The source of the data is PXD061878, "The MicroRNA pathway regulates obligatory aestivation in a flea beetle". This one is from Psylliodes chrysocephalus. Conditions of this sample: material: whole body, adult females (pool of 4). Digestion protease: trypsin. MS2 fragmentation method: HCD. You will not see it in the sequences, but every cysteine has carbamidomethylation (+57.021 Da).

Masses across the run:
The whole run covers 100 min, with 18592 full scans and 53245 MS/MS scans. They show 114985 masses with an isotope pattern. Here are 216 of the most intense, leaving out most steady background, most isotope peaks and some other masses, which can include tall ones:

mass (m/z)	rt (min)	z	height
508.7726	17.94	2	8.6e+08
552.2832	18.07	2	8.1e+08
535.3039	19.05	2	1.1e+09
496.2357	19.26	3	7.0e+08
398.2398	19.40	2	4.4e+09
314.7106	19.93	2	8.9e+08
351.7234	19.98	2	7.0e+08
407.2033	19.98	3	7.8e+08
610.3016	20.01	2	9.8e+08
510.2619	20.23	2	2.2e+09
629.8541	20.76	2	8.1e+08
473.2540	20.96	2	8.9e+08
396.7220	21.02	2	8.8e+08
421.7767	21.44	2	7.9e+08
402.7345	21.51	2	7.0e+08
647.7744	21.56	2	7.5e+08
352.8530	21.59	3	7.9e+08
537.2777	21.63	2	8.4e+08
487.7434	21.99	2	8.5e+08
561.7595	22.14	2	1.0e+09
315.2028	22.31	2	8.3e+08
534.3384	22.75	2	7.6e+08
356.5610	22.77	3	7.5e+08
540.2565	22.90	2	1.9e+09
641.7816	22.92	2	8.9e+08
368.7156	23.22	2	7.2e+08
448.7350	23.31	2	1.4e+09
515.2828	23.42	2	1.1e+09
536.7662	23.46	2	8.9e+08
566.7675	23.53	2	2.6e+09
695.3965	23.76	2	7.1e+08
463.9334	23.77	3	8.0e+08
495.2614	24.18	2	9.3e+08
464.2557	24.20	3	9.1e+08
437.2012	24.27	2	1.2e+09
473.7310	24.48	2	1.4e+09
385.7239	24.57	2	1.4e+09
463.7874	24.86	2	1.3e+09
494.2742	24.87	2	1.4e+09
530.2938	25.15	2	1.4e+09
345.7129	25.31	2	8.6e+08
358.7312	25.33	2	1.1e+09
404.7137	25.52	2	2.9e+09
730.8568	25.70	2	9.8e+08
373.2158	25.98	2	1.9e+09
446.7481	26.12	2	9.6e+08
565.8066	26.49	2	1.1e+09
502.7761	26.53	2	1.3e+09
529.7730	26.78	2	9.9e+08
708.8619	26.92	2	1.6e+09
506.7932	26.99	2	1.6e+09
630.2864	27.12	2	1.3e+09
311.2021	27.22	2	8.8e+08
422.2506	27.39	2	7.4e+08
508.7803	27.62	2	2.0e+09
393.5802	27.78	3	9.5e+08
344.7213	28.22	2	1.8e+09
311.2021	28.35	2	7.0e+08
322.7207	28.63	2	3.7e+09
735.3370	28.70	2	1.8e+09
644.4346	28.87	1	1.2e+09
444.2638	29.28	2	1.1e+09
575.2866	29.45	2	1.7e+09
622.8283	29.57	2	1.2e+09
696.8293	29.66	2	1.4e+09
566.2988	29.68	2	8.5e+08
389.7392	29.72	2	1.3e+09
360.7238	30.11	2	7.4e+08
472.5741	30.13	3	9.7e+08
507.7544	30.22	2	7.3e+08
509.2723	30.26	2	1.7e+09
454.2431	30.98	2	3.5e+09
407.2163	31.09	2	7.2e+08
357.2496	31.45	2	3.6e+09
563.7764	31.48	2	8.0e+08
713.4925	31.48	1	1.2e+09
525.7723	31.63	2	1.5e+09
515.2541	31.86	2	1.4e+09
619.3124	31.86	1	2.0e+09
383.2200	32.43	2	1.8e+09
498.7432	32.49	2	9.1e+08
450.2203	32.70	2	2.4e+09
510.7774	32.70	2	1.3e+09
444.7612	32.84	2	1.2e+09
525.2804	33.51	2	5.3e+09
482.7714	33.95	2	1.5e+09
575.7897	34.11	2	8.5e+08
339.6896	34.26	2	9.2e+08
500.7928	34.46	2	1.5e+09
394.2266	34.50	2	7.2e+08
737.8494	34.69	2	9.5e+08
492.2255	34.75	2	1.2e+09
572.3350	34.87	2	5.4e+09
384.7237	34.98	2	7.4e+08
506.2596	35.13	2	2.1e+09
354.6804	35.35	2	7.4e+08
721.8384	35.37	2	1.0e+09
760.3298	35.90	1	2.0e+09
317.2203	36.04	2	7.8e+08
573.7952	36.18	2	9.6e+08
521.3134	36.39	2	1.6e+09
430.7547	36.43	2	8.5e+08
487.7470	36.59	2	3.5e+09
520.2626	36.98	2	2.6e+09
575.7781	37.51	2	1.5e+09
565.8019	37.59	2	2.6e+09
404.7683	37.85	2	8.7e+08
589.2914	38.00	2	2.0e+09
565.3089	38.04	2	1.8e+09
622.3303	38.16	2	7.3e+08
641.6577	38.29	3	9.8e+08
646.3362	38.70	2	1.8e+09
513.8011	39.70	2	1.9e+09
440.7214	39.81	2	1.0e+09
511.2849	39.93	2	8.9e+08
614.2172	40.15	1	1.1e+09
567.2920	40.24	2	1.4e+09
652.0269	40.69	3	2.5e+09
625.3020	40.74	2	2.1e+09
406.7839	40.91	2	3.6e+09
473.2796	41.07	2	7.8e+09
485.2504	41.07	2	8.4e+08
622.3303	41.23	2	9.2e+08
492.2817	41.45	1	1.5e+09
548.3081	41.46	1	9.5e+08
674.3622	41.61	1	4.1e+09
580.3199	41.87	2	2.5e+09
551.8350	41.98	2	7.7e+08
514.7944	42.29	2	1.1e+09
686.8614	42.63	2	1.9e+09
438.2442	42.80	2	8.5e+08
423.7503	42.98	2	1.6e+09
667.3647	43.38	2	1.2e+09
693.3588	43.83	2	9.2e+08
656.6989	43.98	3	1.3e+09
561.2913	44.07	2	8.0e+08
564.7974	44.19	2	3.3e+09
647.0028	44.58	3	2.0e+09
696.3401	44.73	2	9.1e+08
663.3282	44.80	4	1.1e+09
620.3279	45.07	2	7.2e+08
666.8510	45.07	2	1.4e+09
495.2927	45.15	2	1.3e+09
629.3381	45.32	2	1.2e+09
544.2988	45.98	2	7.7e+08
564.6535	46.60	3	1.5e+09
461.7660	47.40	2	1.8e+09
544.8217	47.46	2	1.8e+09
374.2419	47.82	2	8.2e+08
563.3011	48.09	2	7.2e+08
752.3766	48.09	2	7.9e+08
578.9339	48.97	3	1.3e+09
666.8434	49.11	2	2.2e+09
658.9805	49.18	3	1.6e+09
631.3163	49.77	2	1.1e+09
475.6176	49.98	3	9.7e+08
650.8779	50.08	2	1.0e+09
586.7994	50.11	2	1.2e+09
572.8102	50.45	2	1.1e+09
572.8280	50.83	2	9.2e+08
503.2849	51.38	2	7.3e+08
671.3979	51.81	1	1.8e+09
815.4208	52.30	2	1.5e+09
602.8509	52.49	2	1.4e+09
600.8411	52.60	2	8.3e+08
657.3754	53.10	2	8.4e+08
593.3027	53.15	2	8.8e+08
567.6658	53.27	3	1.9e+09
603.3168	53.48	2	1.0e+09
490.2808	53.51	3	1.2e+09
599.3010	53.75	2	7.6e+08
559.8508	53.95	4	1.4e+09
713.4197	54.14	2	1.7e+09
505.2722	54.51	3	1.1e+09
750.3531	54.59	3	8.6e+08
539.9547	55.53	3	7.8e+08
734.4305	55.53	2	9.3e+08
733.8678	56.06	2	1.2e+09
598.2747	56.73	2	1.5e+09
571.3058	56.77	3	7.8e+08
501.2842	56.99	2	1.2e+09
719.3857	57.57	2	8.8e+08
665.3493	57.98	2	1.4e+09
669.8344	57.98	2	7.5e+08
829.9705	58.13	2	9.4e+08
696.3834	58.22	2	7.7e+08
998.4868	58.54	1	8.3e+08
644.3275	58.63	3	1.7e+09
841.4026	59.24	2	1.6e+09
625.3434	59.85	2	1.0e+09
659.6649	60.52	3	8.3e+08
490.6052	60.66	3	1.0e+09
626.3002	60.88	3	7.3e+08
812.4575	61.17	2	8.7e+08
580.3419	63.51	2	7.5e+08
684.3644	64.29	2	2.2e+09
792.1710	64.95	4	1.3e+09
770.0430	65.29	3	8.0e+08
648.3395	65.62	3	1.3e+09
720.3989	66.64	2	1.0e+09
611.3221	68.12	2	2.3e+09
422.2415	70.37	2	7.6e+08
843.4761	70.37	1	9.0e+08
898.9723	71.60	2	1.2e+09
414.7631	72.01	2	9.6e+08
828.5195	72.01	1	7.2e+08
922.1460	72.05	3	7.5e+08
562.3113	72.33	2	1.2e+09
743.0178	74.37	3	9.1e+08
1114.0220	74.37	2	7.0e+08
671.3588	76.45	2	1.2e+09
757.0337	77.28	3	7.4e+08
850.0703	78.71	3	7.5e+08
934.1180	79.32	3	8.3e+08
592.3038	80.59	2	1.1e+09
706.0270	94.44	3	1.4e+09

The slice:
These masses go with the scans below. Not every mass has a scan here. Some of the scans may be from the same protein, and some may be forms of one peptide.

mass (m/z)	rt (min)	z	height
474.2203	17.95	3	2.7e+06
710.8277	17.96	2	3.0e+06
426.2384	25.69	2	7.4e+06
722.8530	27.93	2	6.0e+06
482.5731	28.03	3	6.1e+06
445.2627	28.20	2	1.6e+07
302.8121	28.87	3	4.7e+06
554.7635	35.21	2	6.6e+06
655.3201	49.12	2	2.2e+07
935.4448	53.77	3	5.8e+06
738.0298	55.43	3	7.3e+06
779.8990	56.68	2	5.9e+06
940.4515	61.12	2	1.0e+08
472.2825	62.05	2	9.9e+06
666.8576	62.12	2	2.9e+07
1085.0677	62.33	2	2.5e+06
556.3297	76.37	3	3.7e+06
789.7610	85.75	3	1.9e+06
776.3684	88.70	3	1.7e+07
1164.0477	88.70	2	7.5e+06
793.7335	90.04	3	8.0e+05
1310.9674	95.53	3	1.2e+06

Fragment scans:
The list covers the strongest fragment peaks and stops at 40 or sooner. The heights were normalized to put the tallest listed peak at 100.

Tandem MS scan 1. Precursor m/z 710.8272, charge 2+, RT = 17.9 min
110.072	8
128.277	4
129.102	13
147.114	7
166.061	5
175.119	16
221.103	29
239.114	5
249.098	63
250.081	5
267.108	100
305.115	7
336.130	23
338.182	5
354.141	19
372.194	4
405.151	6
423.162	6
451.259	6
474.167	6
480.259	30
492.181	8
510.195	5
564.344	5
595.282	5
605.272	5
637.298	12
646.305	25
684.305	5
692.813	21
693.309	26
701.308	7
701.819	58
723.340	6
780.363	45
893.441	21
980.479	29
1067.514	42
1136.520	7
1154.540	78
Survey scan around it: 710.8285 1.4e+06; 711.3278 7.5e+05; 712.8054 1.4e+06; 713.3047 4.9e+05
Assignment: EHSSSLGQDSFAR
Chance of being right: 0.99
Ion assignments: [(267.108, "b_2"), (1154.540, "y_11"), (249.098, "b_2-H2O"), (701.819, "p-H2O++"), (780.363, "y_7"), (1067.514, "y_10"), (480.259, "y_4"), (980.479, "y_9"), (646.305, "y_12++"), (336.130, "b_3-H2O"), (893.441, "y_8"), (354.141, "b_3"), (175.119, "y_1"), (637.298, "y_12-H2O++"), (110.072, "imm H"), (423.162, "b_4-H2O"), (723.340, "y_6"), (510.195, "b_5-H2O"), (595.282, "y_5"), (239.114, "a_2")]

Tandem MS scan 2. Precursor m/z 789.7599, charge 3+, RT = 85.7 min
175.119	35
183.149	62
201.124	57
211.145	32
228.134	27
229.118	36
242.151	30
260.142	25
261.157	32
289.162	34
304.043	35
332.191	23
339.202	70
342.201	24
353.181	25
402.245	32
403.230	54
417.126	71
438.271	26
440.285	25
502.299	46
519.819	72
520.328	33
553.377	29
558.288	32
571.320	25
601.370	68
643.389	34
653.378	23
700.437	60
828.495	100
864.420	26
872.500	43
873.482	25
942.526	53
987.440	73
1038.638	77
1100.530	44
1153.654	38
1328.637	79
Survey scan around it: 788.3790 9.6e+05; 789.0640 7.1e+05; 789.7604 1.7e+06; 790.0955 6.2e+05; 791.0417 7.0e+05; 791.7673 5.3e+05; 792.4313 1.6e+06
Assignment: unassigned

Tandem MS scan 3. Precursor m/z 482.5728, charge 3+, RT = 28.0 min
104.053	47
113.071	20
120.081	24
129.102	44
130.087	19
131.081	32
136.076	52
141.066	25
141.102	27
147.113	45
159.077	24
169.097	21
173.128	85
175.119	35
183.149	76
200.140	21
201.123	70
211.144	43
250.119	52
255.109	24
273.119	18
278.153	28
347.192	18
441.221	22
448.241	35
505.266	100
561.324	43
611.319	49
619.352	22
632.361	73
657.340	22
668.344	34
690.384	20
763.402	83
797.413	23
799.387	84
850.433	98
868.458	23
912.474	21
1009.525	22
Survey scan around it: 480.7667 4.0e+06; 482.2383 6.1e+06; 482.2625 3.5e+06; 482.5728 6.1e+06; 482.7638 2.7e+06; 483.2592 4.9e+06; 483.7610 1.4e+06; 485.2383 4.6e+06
Assignment: GTNYPIMNLHER via the M+1 peak
Chance of being right: 0.99
Ion assignments: [(505.266, "y_8++"), (799.387, "y_6"), (136.076, "imm Y"), (104.053, "imm M"), (175.119, "y_1"), (668.344, "y_5"), (131.081, "a_2"), (141.066, "b_2-H2O"), (255.109, "b_3-H2O"), (159.077, "b_2"), (1009.525, "y_8"), (441.221, "y_3"), (912.474, "y_7"), (273.119, "b_3")]

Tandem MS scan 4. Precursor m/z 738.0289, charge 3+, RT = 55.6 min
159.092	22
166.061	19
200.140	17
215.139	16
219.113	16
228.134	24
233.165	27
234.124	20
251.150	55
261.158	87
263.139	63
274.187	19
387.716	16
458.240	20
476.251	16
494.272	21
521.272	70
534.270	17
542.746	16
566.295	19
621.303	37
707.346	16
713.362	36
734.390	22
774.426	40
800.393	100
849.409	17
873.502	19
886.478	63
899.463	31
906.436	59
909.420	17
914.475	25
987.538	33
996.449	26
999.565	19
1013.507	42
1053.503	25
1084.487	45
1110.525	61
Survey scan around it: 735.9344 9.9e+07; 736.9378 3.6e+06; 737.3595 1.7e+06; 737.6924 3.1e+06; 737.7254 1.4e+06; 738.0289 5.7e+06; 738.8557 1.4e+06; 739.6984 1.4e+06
Assignment: FAMIHGESPNINVSFYEVR via the M+2 peak
Chance of being right: 0.90
Ion assignments: [(800.393, "y_6"), (1084.487, "b_10"), (1013.507, "y_8"), (713.362, "y_5"), (899.463, "y_7"), (566.295, "y_4"), (274.187, "y_2"), (542.746, "b_10++"), (219.113, "b_2")]

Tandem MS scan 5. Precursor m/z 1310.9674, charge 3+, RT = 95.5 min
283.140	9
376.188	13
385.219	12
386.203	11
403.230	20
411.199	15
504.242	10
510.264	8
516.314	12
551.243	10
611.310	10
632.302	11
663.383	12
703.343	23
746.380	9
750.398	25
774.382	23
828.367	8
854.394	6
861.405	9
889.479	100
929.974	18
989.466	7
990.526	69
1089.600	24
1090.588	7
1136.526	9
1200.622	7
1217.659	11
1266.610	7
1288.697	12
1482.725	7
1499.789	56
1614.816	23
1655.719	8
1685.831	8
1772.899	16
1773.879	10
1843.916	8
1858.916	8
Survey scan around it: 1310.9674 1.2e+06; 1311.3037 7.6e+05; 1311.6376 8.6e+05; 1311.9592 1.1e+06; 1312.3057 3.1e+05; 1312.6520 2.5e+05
Assignment: DFIQQAASQFEENFATFLASADPNAQVTPEFIQQK
Chance of being right: 0.99
Ion assignments: [(889.479, "y_7"), (990.526, "y_8"), (1499.789, "y_13"), (750.398, "y_13++"), (1089.600, "y_9"), (1614.816, "y_14"), (703.343, "b_6"), (774.382, "b_7"), (403.230, "y_3"), (1772.899, "y_16"), (411.199, "PNAQ internal"), (376.188, "b_3"), (663.383, "y_5"), (385.219, "y_3-H2O"), (1288.697, "y_11"), (516.314, "y_4"), (632.302, "b_5"), (386.203, "y_3-NH3"), (1217.659, "y_10"), (504.242, "b_4"), (283.140, "PNA internal"), (1136.526, "b_10"), (746.380, "a_7"), (861.405, "b_8"), (510.264, "PNAQV internal"), (1655.719, "b_14"), (1685.831, "y_15"), (1843.916, "y_17"), (1200.622, "y_10-NH3"), (989.466, "b_9")]

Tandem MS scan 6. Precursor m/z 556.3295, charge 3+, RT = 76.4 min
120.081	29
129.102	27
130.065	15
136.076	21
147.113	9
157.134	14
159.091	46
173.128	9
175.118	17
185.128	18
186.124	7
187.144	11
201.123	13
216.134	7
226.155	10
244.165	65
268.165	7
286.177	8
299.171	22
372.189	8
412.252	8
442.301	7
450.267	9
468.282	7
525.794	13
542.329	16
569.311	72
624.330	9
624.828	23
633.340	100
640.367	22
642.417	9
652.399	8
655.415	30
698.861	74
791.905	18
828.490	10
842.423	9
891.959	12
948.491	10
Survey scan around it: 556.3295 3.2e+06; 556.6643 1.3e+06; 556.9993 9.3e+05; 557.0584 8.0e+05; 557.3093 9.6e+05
Assignment: LATISLAENVINAIPK
Chance of being right: 0.90
Ion assignments: [(244.165, "y_2"), (655.415, "y_6"), (129.102, "y_1-H2O"), (299.171, "INA internal"), (185.128, "b_2"), (542.329, "y_5"), (157.134, "a_2"), (226.155, "y_2-H2O"), (147.113, "y_1"), (652.399, "b_7-H2O"), (412.252, "INAI internal"), (286.177, "b_3"), (468.282, "b_5-H2O"), (268.165, "b_3-H2O")]

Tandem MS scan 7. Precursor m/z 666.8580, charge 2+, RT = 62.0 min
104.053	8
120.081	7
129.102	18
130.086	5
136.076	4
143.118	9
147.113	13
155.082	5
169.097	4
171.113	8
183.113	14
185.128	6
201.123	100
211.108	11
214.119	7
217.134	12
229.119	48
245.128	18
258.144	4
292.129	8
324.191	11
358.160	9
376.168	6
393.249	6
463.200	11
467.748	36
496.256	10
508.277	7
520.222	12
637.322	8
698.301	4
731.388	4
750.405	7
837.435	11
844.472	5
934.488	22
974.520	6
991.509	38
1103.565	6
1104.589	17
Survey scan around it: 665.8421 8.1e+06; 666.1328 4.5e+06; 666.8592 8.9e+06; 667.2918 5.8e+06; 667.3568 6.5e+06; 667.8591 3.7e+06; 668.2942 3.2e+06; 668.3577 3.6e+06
Assignment: EVLGPSLEDFVK
Chance of being right: 0.99
Ion assignments: [(201.123, "a_2"), (229.119, "b_2"), (991.509, "y_9"), (467.748, "y_8++"), (934.488, "y_8"), (129.102, "y_1-H2O"), (1104.589, "y_10"), (147.113, "y_1"), (324.191, "b_3-H2O"), (211.108, "b_2-H2O"), (837.435, "y_7"), (496.256, "y_9++"), (143.118, "LG-CO internal"), (358.160, "LED internal"), (637.322, "y_5"), (171.113, "LG internal"), (750.405, "y_6"), (508.277, "y_4"), (120.081, "imm F"), (393.249, "y_3"), (130.086, "y_1-NH3"), (155.082, "GP internal")]

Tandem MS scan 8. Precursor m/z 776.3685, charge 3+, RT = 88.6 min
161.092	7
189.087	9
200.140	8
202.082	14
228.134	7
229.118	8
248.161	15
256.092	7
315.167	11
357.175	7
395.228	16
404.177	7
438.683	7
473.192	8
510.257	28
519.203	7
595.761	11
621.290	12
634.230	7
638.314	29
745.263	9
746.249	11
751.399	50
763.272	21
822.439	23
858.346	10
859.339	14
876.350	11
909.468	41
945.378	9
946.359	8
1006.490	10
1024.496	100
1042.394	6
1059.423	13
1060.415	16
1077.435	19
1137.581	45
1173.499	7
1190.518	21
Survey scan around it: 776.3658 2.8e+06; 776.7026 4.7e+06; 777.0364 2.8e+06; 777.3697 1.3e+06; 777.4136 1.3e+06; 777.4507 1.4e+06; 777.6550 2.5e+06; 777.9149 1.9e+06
Assignment: TSNTDDELSNLLDSALQDFTK
Chance of being right: 0.99
Ion assignments: [(1024.496, "y_9"), (751.399, "y_6"), (1137.581, "y_10"), (909.468, "y_8"), (638.314, "y_5"), (510.257, "y_4"), (822.439, "y_7"), (1190.518, "b_11"), (763.272, "b_7"), (1077.435, "b_10"), (1060.415, "b_10-NH3"), (395.228, "y_3"), (248.161, "y_2"), (202.082, "SN internal"), (859.339, "b_8-NH3"), (1059.423, "b_10-H2O"), (621.290, "y_5-NH3"), (746.249, "b_7-NH3"), (315.167, "LSN internal"), (1006.490, "y_9-H2O"), (858.346, "b_8-H2O"), (945.378, "b_9-H2O"), (189.087, "b_2"), (745.263, "b_7-H2O"), (229.118, "LD internal"), (946.359, "b_9-NH3"), (200.140, "NL-CO internal"), (161.092, "a_2"), (634.230, "b_6"), (519.203, "b_5"), (357.175, "LQD internal"), (228.134, "NL internal"), (404.177, "b_4"), (1173.499, "b_11-NH3")]

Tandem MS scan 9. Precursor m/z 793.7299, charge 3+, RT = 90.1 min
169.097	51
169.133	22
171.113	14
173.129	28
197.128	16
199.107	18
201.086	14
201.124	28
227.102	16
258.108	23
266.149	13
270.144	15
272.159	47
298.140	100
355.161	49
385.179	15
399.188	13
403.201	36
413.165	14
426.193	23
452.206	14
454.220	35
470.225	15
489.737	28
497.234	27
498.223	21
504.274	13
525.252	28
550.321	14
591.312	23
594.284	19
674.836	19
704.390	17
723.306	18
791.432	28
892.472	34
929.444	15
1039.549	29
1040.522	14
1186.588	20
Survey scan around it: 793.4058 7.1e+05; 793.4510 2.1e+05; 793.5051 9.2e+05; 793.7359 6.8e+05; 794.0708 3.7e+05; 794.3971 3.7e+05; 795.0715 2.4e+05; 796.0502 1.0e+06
Assignment: SIAMIPTFCTAFFTSLSDLTR
Chance of being right: 0.99
Ion assignments: [(272.159, "b_3"), (403.201, "b_4"), (892.472, "y_8"), (1039.549, "y_9"), (791.432, "y_7"), (201.124, "b_2"), (173.129, "a_2"), (591.312, "y_5"), (1186.588, "y_10"), (704.390, "y_6"), (504.274, "y_4")]

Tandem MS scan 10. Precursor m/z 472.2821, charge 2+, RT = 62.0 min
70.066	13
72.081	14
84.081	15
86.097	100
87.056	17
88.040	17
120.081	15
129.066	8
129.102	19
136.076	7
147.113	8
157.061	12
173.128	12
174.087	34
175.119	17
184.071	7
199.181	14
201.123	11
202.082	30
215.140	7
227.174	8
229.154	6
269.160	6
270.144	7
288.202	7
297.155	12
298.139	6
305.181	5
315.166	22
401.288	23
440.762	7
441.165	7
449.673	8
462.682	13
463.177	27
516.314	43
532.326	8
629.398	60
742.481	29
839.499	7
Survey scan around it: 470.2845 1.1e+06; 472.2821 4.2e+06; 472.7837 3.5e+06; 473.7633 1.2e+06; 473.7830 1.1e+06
Assignment: NSLLDILR
Chance of being right: 0.99
Ion assignments: [(86.097, "imm L/I"), (629.398, "y_5"), (516.314, "y_4"), (174.087, "a_2"), (202.082, "b_2"), (742.481, "y_6"), (401.288, "y_3"), (315.166, "b_3"), (88.040, "imm D"), (87.056, "a_1"), (175.119, "y_1"), (199.181, "LL-CO internal"), (297.155, "b_3-H2O"), (173.128, "SL-CO internal"), (201.123, "SL internal"), (227.174, "LL internal"), (184.071, "b_2-H2O"), (288.202, "y_2"), (298.139, "b_3-NH3")]

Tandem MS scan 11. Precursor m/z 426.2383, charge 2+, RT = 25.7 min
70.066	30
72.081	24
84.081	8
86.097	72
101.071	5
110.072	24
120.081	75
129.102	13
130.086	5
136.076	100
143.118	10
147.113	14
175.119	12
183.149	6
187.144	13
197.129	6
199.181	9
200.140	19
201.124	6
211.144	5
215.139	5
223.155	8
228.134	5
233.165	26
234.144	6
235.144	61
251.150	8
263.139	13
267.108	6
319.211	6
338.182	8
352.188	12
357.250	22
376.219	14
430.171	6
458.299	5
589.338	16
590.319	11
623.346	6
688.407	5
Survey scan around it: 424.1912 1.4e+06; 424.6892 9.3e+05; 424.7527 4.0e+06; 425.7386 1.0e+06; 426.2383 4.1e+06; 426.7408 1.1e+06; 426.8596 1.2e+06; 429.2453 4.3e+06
Assignment: YVMTPIK
Chance of being right: 0.90
Ion assignments: [(136.076, "imm Y"), (86.097, "imm L/I"), (235.144, "a_2"), (70.066, "imm P"), (72.081, "imm V"), (357.250, "y_3"), (589.338, "y_5"), (147.113, "y_1"), (129.102, "y_1-H2O"), (263.139, "b_2"), (84.081, "imm K-NH3"), (183.149, "PI-CO internal"), (130.086, "y_1-NH3"), (211.144, "PI internal"), (458.299, "y_4"), (688.407, "y_6")]

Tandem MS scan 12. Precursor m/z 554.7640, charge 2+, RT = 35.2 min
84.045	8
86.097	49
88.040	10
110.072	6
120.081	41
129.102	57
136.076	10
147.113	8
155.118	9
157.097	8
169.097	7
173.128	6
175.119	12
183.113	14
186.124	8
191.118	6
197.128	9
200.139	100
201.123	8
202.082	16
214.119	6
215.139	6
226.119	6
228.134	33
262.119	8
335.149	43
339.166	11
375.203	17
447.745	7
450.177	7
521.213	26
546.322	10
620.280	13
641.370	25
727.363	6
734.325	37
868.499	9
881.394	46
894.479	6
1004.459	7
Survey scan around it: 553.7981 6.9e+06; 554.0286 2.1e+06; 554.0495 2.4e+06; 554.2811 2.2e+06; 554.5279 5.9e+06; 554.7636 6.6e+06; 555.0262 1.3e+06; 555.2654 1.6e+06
Assignment: NLFNVADCR
Chance of being right: 0.99
Ion assignments: [(200.139, "a_2"), (86.097, "imm L/I"), (881.394, "y_7"), (335.149, "y_2"), (120.081, "imm F"), (734.325, "y_6"), (228.134, "b_2"), (521.213, "y_4"), (375.203, "b_3"), (620.280, "y_5"), (175.119, "y_1"), (88.040, "imm D"), (186.124, "NV-CO internal"), (262.119, "FN internal"), (450.177, "y_3"), (214.119, "NV internal")]

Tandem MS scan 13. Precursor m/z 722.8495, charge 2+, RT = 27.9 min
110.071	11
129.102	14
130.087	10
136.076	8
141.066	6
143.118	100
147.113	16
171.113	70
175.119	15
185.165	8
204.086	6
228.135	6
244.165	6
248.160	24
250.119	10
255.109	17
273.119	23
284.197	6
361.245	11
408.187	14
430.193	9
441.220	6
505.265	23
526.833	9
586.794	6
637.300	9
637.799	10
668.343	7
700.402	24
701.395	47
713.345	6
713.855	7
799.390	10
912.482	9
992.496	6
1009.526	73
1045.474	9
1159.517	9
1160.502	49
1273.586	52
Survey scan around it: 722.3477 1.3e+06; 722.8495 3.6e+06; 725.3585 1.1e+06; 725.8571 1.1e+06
Assignment: GTNYPIMNLHER
Chance of being right: 0.90
Ion assignments: [(1009.526, "y_8"), (273.119, "b_3"), (505.265, "y_8++"), (255.109, "b_3-H2O"), (175.119, "y_1"), (110.071, "imm H"), (799.390, "y_6"), (912.482, "y_7"), (136.076, "imm Y"), (668.343, "y_5"), (713.855, "p-H2O++"), (141.066, "b_2-H2O"), (586.794, "y_9++"), (992.496, "y_8-NH3"), (441.220, "y_3")]

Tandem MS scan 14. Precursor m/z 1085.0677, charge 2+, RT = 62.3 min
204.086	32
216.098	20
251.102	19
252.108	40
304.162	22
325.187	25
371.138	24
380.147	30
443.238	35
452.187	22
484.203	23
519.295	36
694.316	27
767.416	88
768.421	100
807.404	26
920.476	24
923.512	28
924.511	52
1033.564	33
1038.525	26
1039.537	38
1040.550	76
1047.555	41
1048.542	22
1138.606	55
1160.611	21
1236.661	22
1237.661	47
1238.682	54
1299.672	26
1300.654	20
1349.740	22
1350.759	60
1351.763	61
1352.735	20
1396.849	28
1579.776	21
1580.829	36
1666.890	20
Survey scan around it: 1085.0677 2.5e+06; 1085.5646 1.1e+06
Assignment: ETDGVESVIVVDGVPQVGPNR via the M+3 peak
Chance of being right: 0.80
Ion assignments: [(768.421, "y_15++"), (767.416, "y_7"), (924.511, "y_9 isotope"), (1237.661, "y_12 isotope"), (1039.537, "y_10 isotope"), (443.238, "y_4"), (923.512, "y_9"), (1038.525, "y_10"), (325.187, "VPQ internal"), (484.203, "b_5-H2O"), (1236.661, "y_12"), (1349.740, "y_13")]

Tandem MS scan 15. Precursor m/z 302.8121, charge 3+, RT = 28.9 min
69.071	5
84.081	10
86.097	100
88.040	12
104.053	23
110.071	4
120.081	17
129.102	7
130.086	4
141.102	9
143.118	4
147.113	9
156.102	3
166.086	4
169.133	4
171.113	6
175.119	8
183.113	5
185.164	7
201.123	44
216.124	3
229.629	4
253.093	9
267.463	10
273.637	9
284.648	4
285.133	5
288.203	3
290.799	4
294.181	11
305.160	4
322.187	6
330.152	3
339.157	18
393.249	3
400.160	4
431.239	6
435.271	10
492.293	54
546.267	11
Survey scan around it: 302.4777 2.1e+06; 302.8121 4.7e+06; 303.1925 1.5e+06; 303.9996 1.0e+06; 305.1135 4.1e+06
Assignment: DLMDHFK via the M+1 peak
Chance of being right: 0.99
Ion assignments: [(86.097, "imm L/I"), (201.123, "a_2"), (104.053, "imm M"), (339.157, "y_5++"), (120.081, "imm F"), (88.040, "a_1"), (294.181, "y_2"), (546.267, "y_4"), (84.081, "imm K-NH3"), (253.093, "DH internal"), (147.113, "y_1"), (273.637, "y_4++"), (129.102, "y_1-H2O"), (431.239, "y_3"), (285.133, "HF internal"), (400.160, "DHF internal"), (110.071, "imm H"), (130.086, "y_1-NH3"), (216.124, "y_3++"), (330.152, "y_5-H2O++")]

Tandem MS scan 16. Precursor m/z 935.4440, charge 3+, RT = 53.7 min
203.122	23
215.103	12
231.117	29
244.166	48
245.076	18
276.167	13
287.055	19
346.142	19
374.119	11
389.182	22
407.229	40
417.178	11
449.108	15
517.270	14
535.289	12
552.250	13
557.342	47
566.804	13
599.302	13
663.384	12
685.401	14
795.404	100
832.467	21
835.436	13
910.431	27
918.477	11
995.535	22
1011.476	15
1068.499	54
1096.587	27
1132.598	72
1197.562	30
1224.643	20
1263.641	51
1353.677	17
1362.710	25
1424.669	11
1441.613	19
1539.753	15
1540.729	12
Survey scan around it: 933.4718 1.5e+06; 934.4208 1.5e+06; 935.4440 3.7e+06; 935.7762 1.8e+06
Assignment: VDVVIHGDTPVMVDEEGTDPYQYPK via the M+1 peak
Chance of being right: 0.99
Ion assignments: [(795.404, "y_6"), (1132.598, "b_11"), (1068.499, "y_9"), (1263.641, "b_12"), (244.166, "y_2"), (407.229, "y_3"), (231.117, "VM internal"), (910.431, "y_7"), (1362.710, "b_13"), (203.122, "VM-CO internal"), (389.182, "PYQ internal"), (346.142, "MVD internal"), (1441.613, "y_12"), (245.076, "DE internal"), (1011.476, "y_8"), (517.270, "b_10++"), (566.804, "b_11++"), (835.436, "b_8"), (552.250, "PYQY internal"), (215.103, "b_2"), (663.384, "b_6"), (535.289, "y_4"), (374.119, "DEE internal"), (918.477, "b_9-H2O")]

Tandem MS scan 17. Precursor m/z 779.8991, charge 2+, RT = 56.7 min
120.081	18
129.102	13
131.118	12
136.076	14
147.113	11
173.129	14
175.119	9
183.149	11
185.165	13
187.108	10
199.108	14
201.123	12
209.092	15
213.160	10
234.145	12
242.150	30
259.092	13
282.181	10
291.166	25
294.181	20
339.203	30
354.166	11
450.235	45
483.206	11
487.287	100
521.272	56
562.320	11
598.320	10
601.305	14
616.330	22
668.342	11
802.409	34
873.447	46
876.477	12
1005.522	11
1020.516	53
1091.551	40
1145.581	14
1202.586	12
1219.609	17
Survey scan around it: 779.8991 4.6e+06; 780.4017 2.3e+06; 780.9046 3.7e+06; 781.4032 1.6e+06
Assignment: EPIQAFAWEPVGSK
Chance of being right: 0.99
Ion assignments: [(487.287, "y_5"), (521.272, "b_5-H2O"), (1020.516, "y_9"), (873.447, "y_8"), (450.235, "b_4-H2O"), (1091.551, "y_10"), (802.409, "y_7"), (242.150, "IQ internal"), (339.203, "PIQ internal"), (291.166, "y_3"), (616.330, "y_6"), (120.081, "imm F"), (1219.609, "y_11"), (209.092, "b_2-H2O"), (601.305, "y_11-H2O++"), (199.108, "a_2"), (129.102, "y_1-H2O"), (1202.586, "y_11-NH3"), (234.145, "y_2"), (147.113, "y_1"), (668.342, "b_6-H2O"), (598.320, "y_6-H2O")]

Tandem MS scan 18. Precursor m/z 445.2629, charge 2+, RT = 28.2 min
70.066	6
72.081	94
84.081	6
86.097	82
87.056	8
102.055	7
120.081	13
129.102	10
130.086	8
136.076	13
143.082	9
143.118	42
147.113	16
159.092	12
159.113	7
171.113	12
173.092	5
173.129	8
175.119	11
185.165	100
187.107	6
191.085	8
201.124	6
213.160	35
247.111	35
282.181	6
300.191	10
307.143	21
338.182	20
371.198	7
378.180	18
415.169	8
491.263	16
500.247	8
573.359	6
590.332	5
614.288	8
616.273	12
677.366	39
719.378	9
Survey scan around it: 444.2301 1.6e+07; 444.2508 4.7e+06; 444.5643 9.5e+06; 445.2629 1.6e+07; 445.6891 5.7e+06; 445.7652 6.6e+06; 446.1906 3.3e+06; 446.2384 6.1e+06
Assignment: VLSVLACK
Chance of being right: 0.99
Ion assignments: [(185.165, "a_2"), (72.081, "imm V"), (86.097, "imm L/I"), (677.366, "y_6"), (213.160, "b_2"), (307.143, "y_2"), (378.180, "y_3"), (147.113, "y_1"), (491.263, "y_4"), (129.102, "y_1-H2O"), (300.191, "b_3"), (173.129, "LS-CO internal"), (130.086, "y_1-NH3"), (159.113, "SV-CO internal"), (201.124, "LS internal"), (84.081, "imm K-NH3"), (282.181, "b_3-H2O"), (187.107, "SV internal"), (590.332, "y_5")]

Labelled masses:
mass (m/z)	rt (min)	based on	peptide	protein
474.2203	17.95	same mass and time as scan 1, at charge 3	EHSSSLGQDSFAR	ethanolamine-phosphate cytidylyltransferase (A0A9P0CVH2)
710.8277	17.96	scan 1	EHSSSLGQDSFAR	ethanolamine-phosphate cytidylyltransferase (A0A9P0CVH2)
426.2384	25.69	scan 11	YVMTPIK	Protein Malvolio (A0A9P0CGS7)
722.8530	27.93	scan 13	GTNYPIMNLHER	ethanolamine-phosphate cytidylyltransferase (A0A9P0CVH2)
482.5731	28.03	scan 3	GTNYPIMNLHER via the M+1 peak	ethanolamine-phosphate cytidylyltransferase (A0A9P0CVH2)
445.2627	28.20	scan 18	VLSVLACK	ethanolamine-phosphate cytidylyltransferase (A0A9P0CVH2)
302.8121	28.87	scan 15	DLMDHFK via the M+1 peak	ethanolamine-phosphate cytidylyltransferase (A0A9P0CVH2)
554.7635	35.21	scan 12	NLFNVADCR	Eukaryotic translation initiation factor 3 subunit B (A0A9P0CS34)
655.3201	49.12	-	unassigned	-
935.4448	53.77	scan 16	VDVVIHGDTPVMVDEEGTDPYQYPK via the M+1 peak	ethanolamine-phosphate cytidylyltransferase (A0A9P0CVH2)
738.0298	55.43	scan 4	FAMIHGESPNINVSFYEVR via the M+2 peak	Eukaryotic translation initiation factor 3 subunit B (A0A9P0CS34)
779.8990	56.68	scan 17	EPIQAFAWEPVGSK	Eukaryotic translation initiation factor 3 subunit B (A0A9P0CS34)
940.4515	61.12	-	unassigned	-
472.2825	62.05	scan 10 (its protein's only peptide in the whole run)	NSLLDILR	C-type lectin domain-containing protein (A0A9P0GJR0) (rests on one peptide)
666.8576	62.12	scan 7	EVLGPSLEDFVK	Peroxin-19 (A0A9P0GBZ2)
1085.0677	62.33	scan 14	ETDGVESVIVVDGVPQVGPNR via the M+3 peak (uncertain)	Eukaryotic translation initiation factor 3 subunit B (A0A9P0CS34), if the peptide is right
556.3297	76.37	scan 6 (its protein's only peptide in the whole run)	LATISLAENVINAIPK	coq3 (rests on one peptide)
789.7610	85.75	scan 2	unassigned	-
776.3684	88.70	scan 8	TSNTDDELSNLLDSALQDFTK	Peroxin-19 (A0A9P0GBZ2)
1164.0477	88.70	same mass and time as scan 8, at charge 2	TSNTDDELSNLLDSALQDFTK	Peroxin-19 (A0A9P0GBZ2)
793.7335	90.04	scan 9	SIAMIPTFCTAFFTSLSDLTR	Protein Malvolio (A0A9P0CGS7)
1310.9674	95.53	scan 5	DFIQQAASQFEENFATFLASADPNAQVTPEFIQQK	Peroxin-19 (A0A9P0GBZ2)

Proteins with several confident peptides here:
- Scans 1, 3, 13, 15, 16 and 18: 5 peptides of ethanolamine-phosphate cytidylyltransferase (PSYICH_LOCUS7775, A0A9P0CVH2). These scans cover residues 166-178, 252-271 and 287-318 of its 378 residues.
- Scans 4, 12 and 17: 3 peptides of Eukaryotic translation initiation factor 3 subunit B (PSYICH_LOCUS8785, A0A9P0CS34). These scans cover residues 391-399 and 454-486 of its 703 residues. Scan 14 may belong here too.
- Scans 5, 7 and 8: 3 peptides of Peroxin-19 (PSYICH_LOCUS5005, A0A9P0GBZ2). These scans cover residues 11-31, 65-99 and 185-196 of its 299 residues.
- Scans 9 and 11: 2 peptides of Protein Malvolio (PSYICH_LOCUS1651, A0A9P0CGS7). These scans cover residues 405-425 and 536-542 of its 549 residues.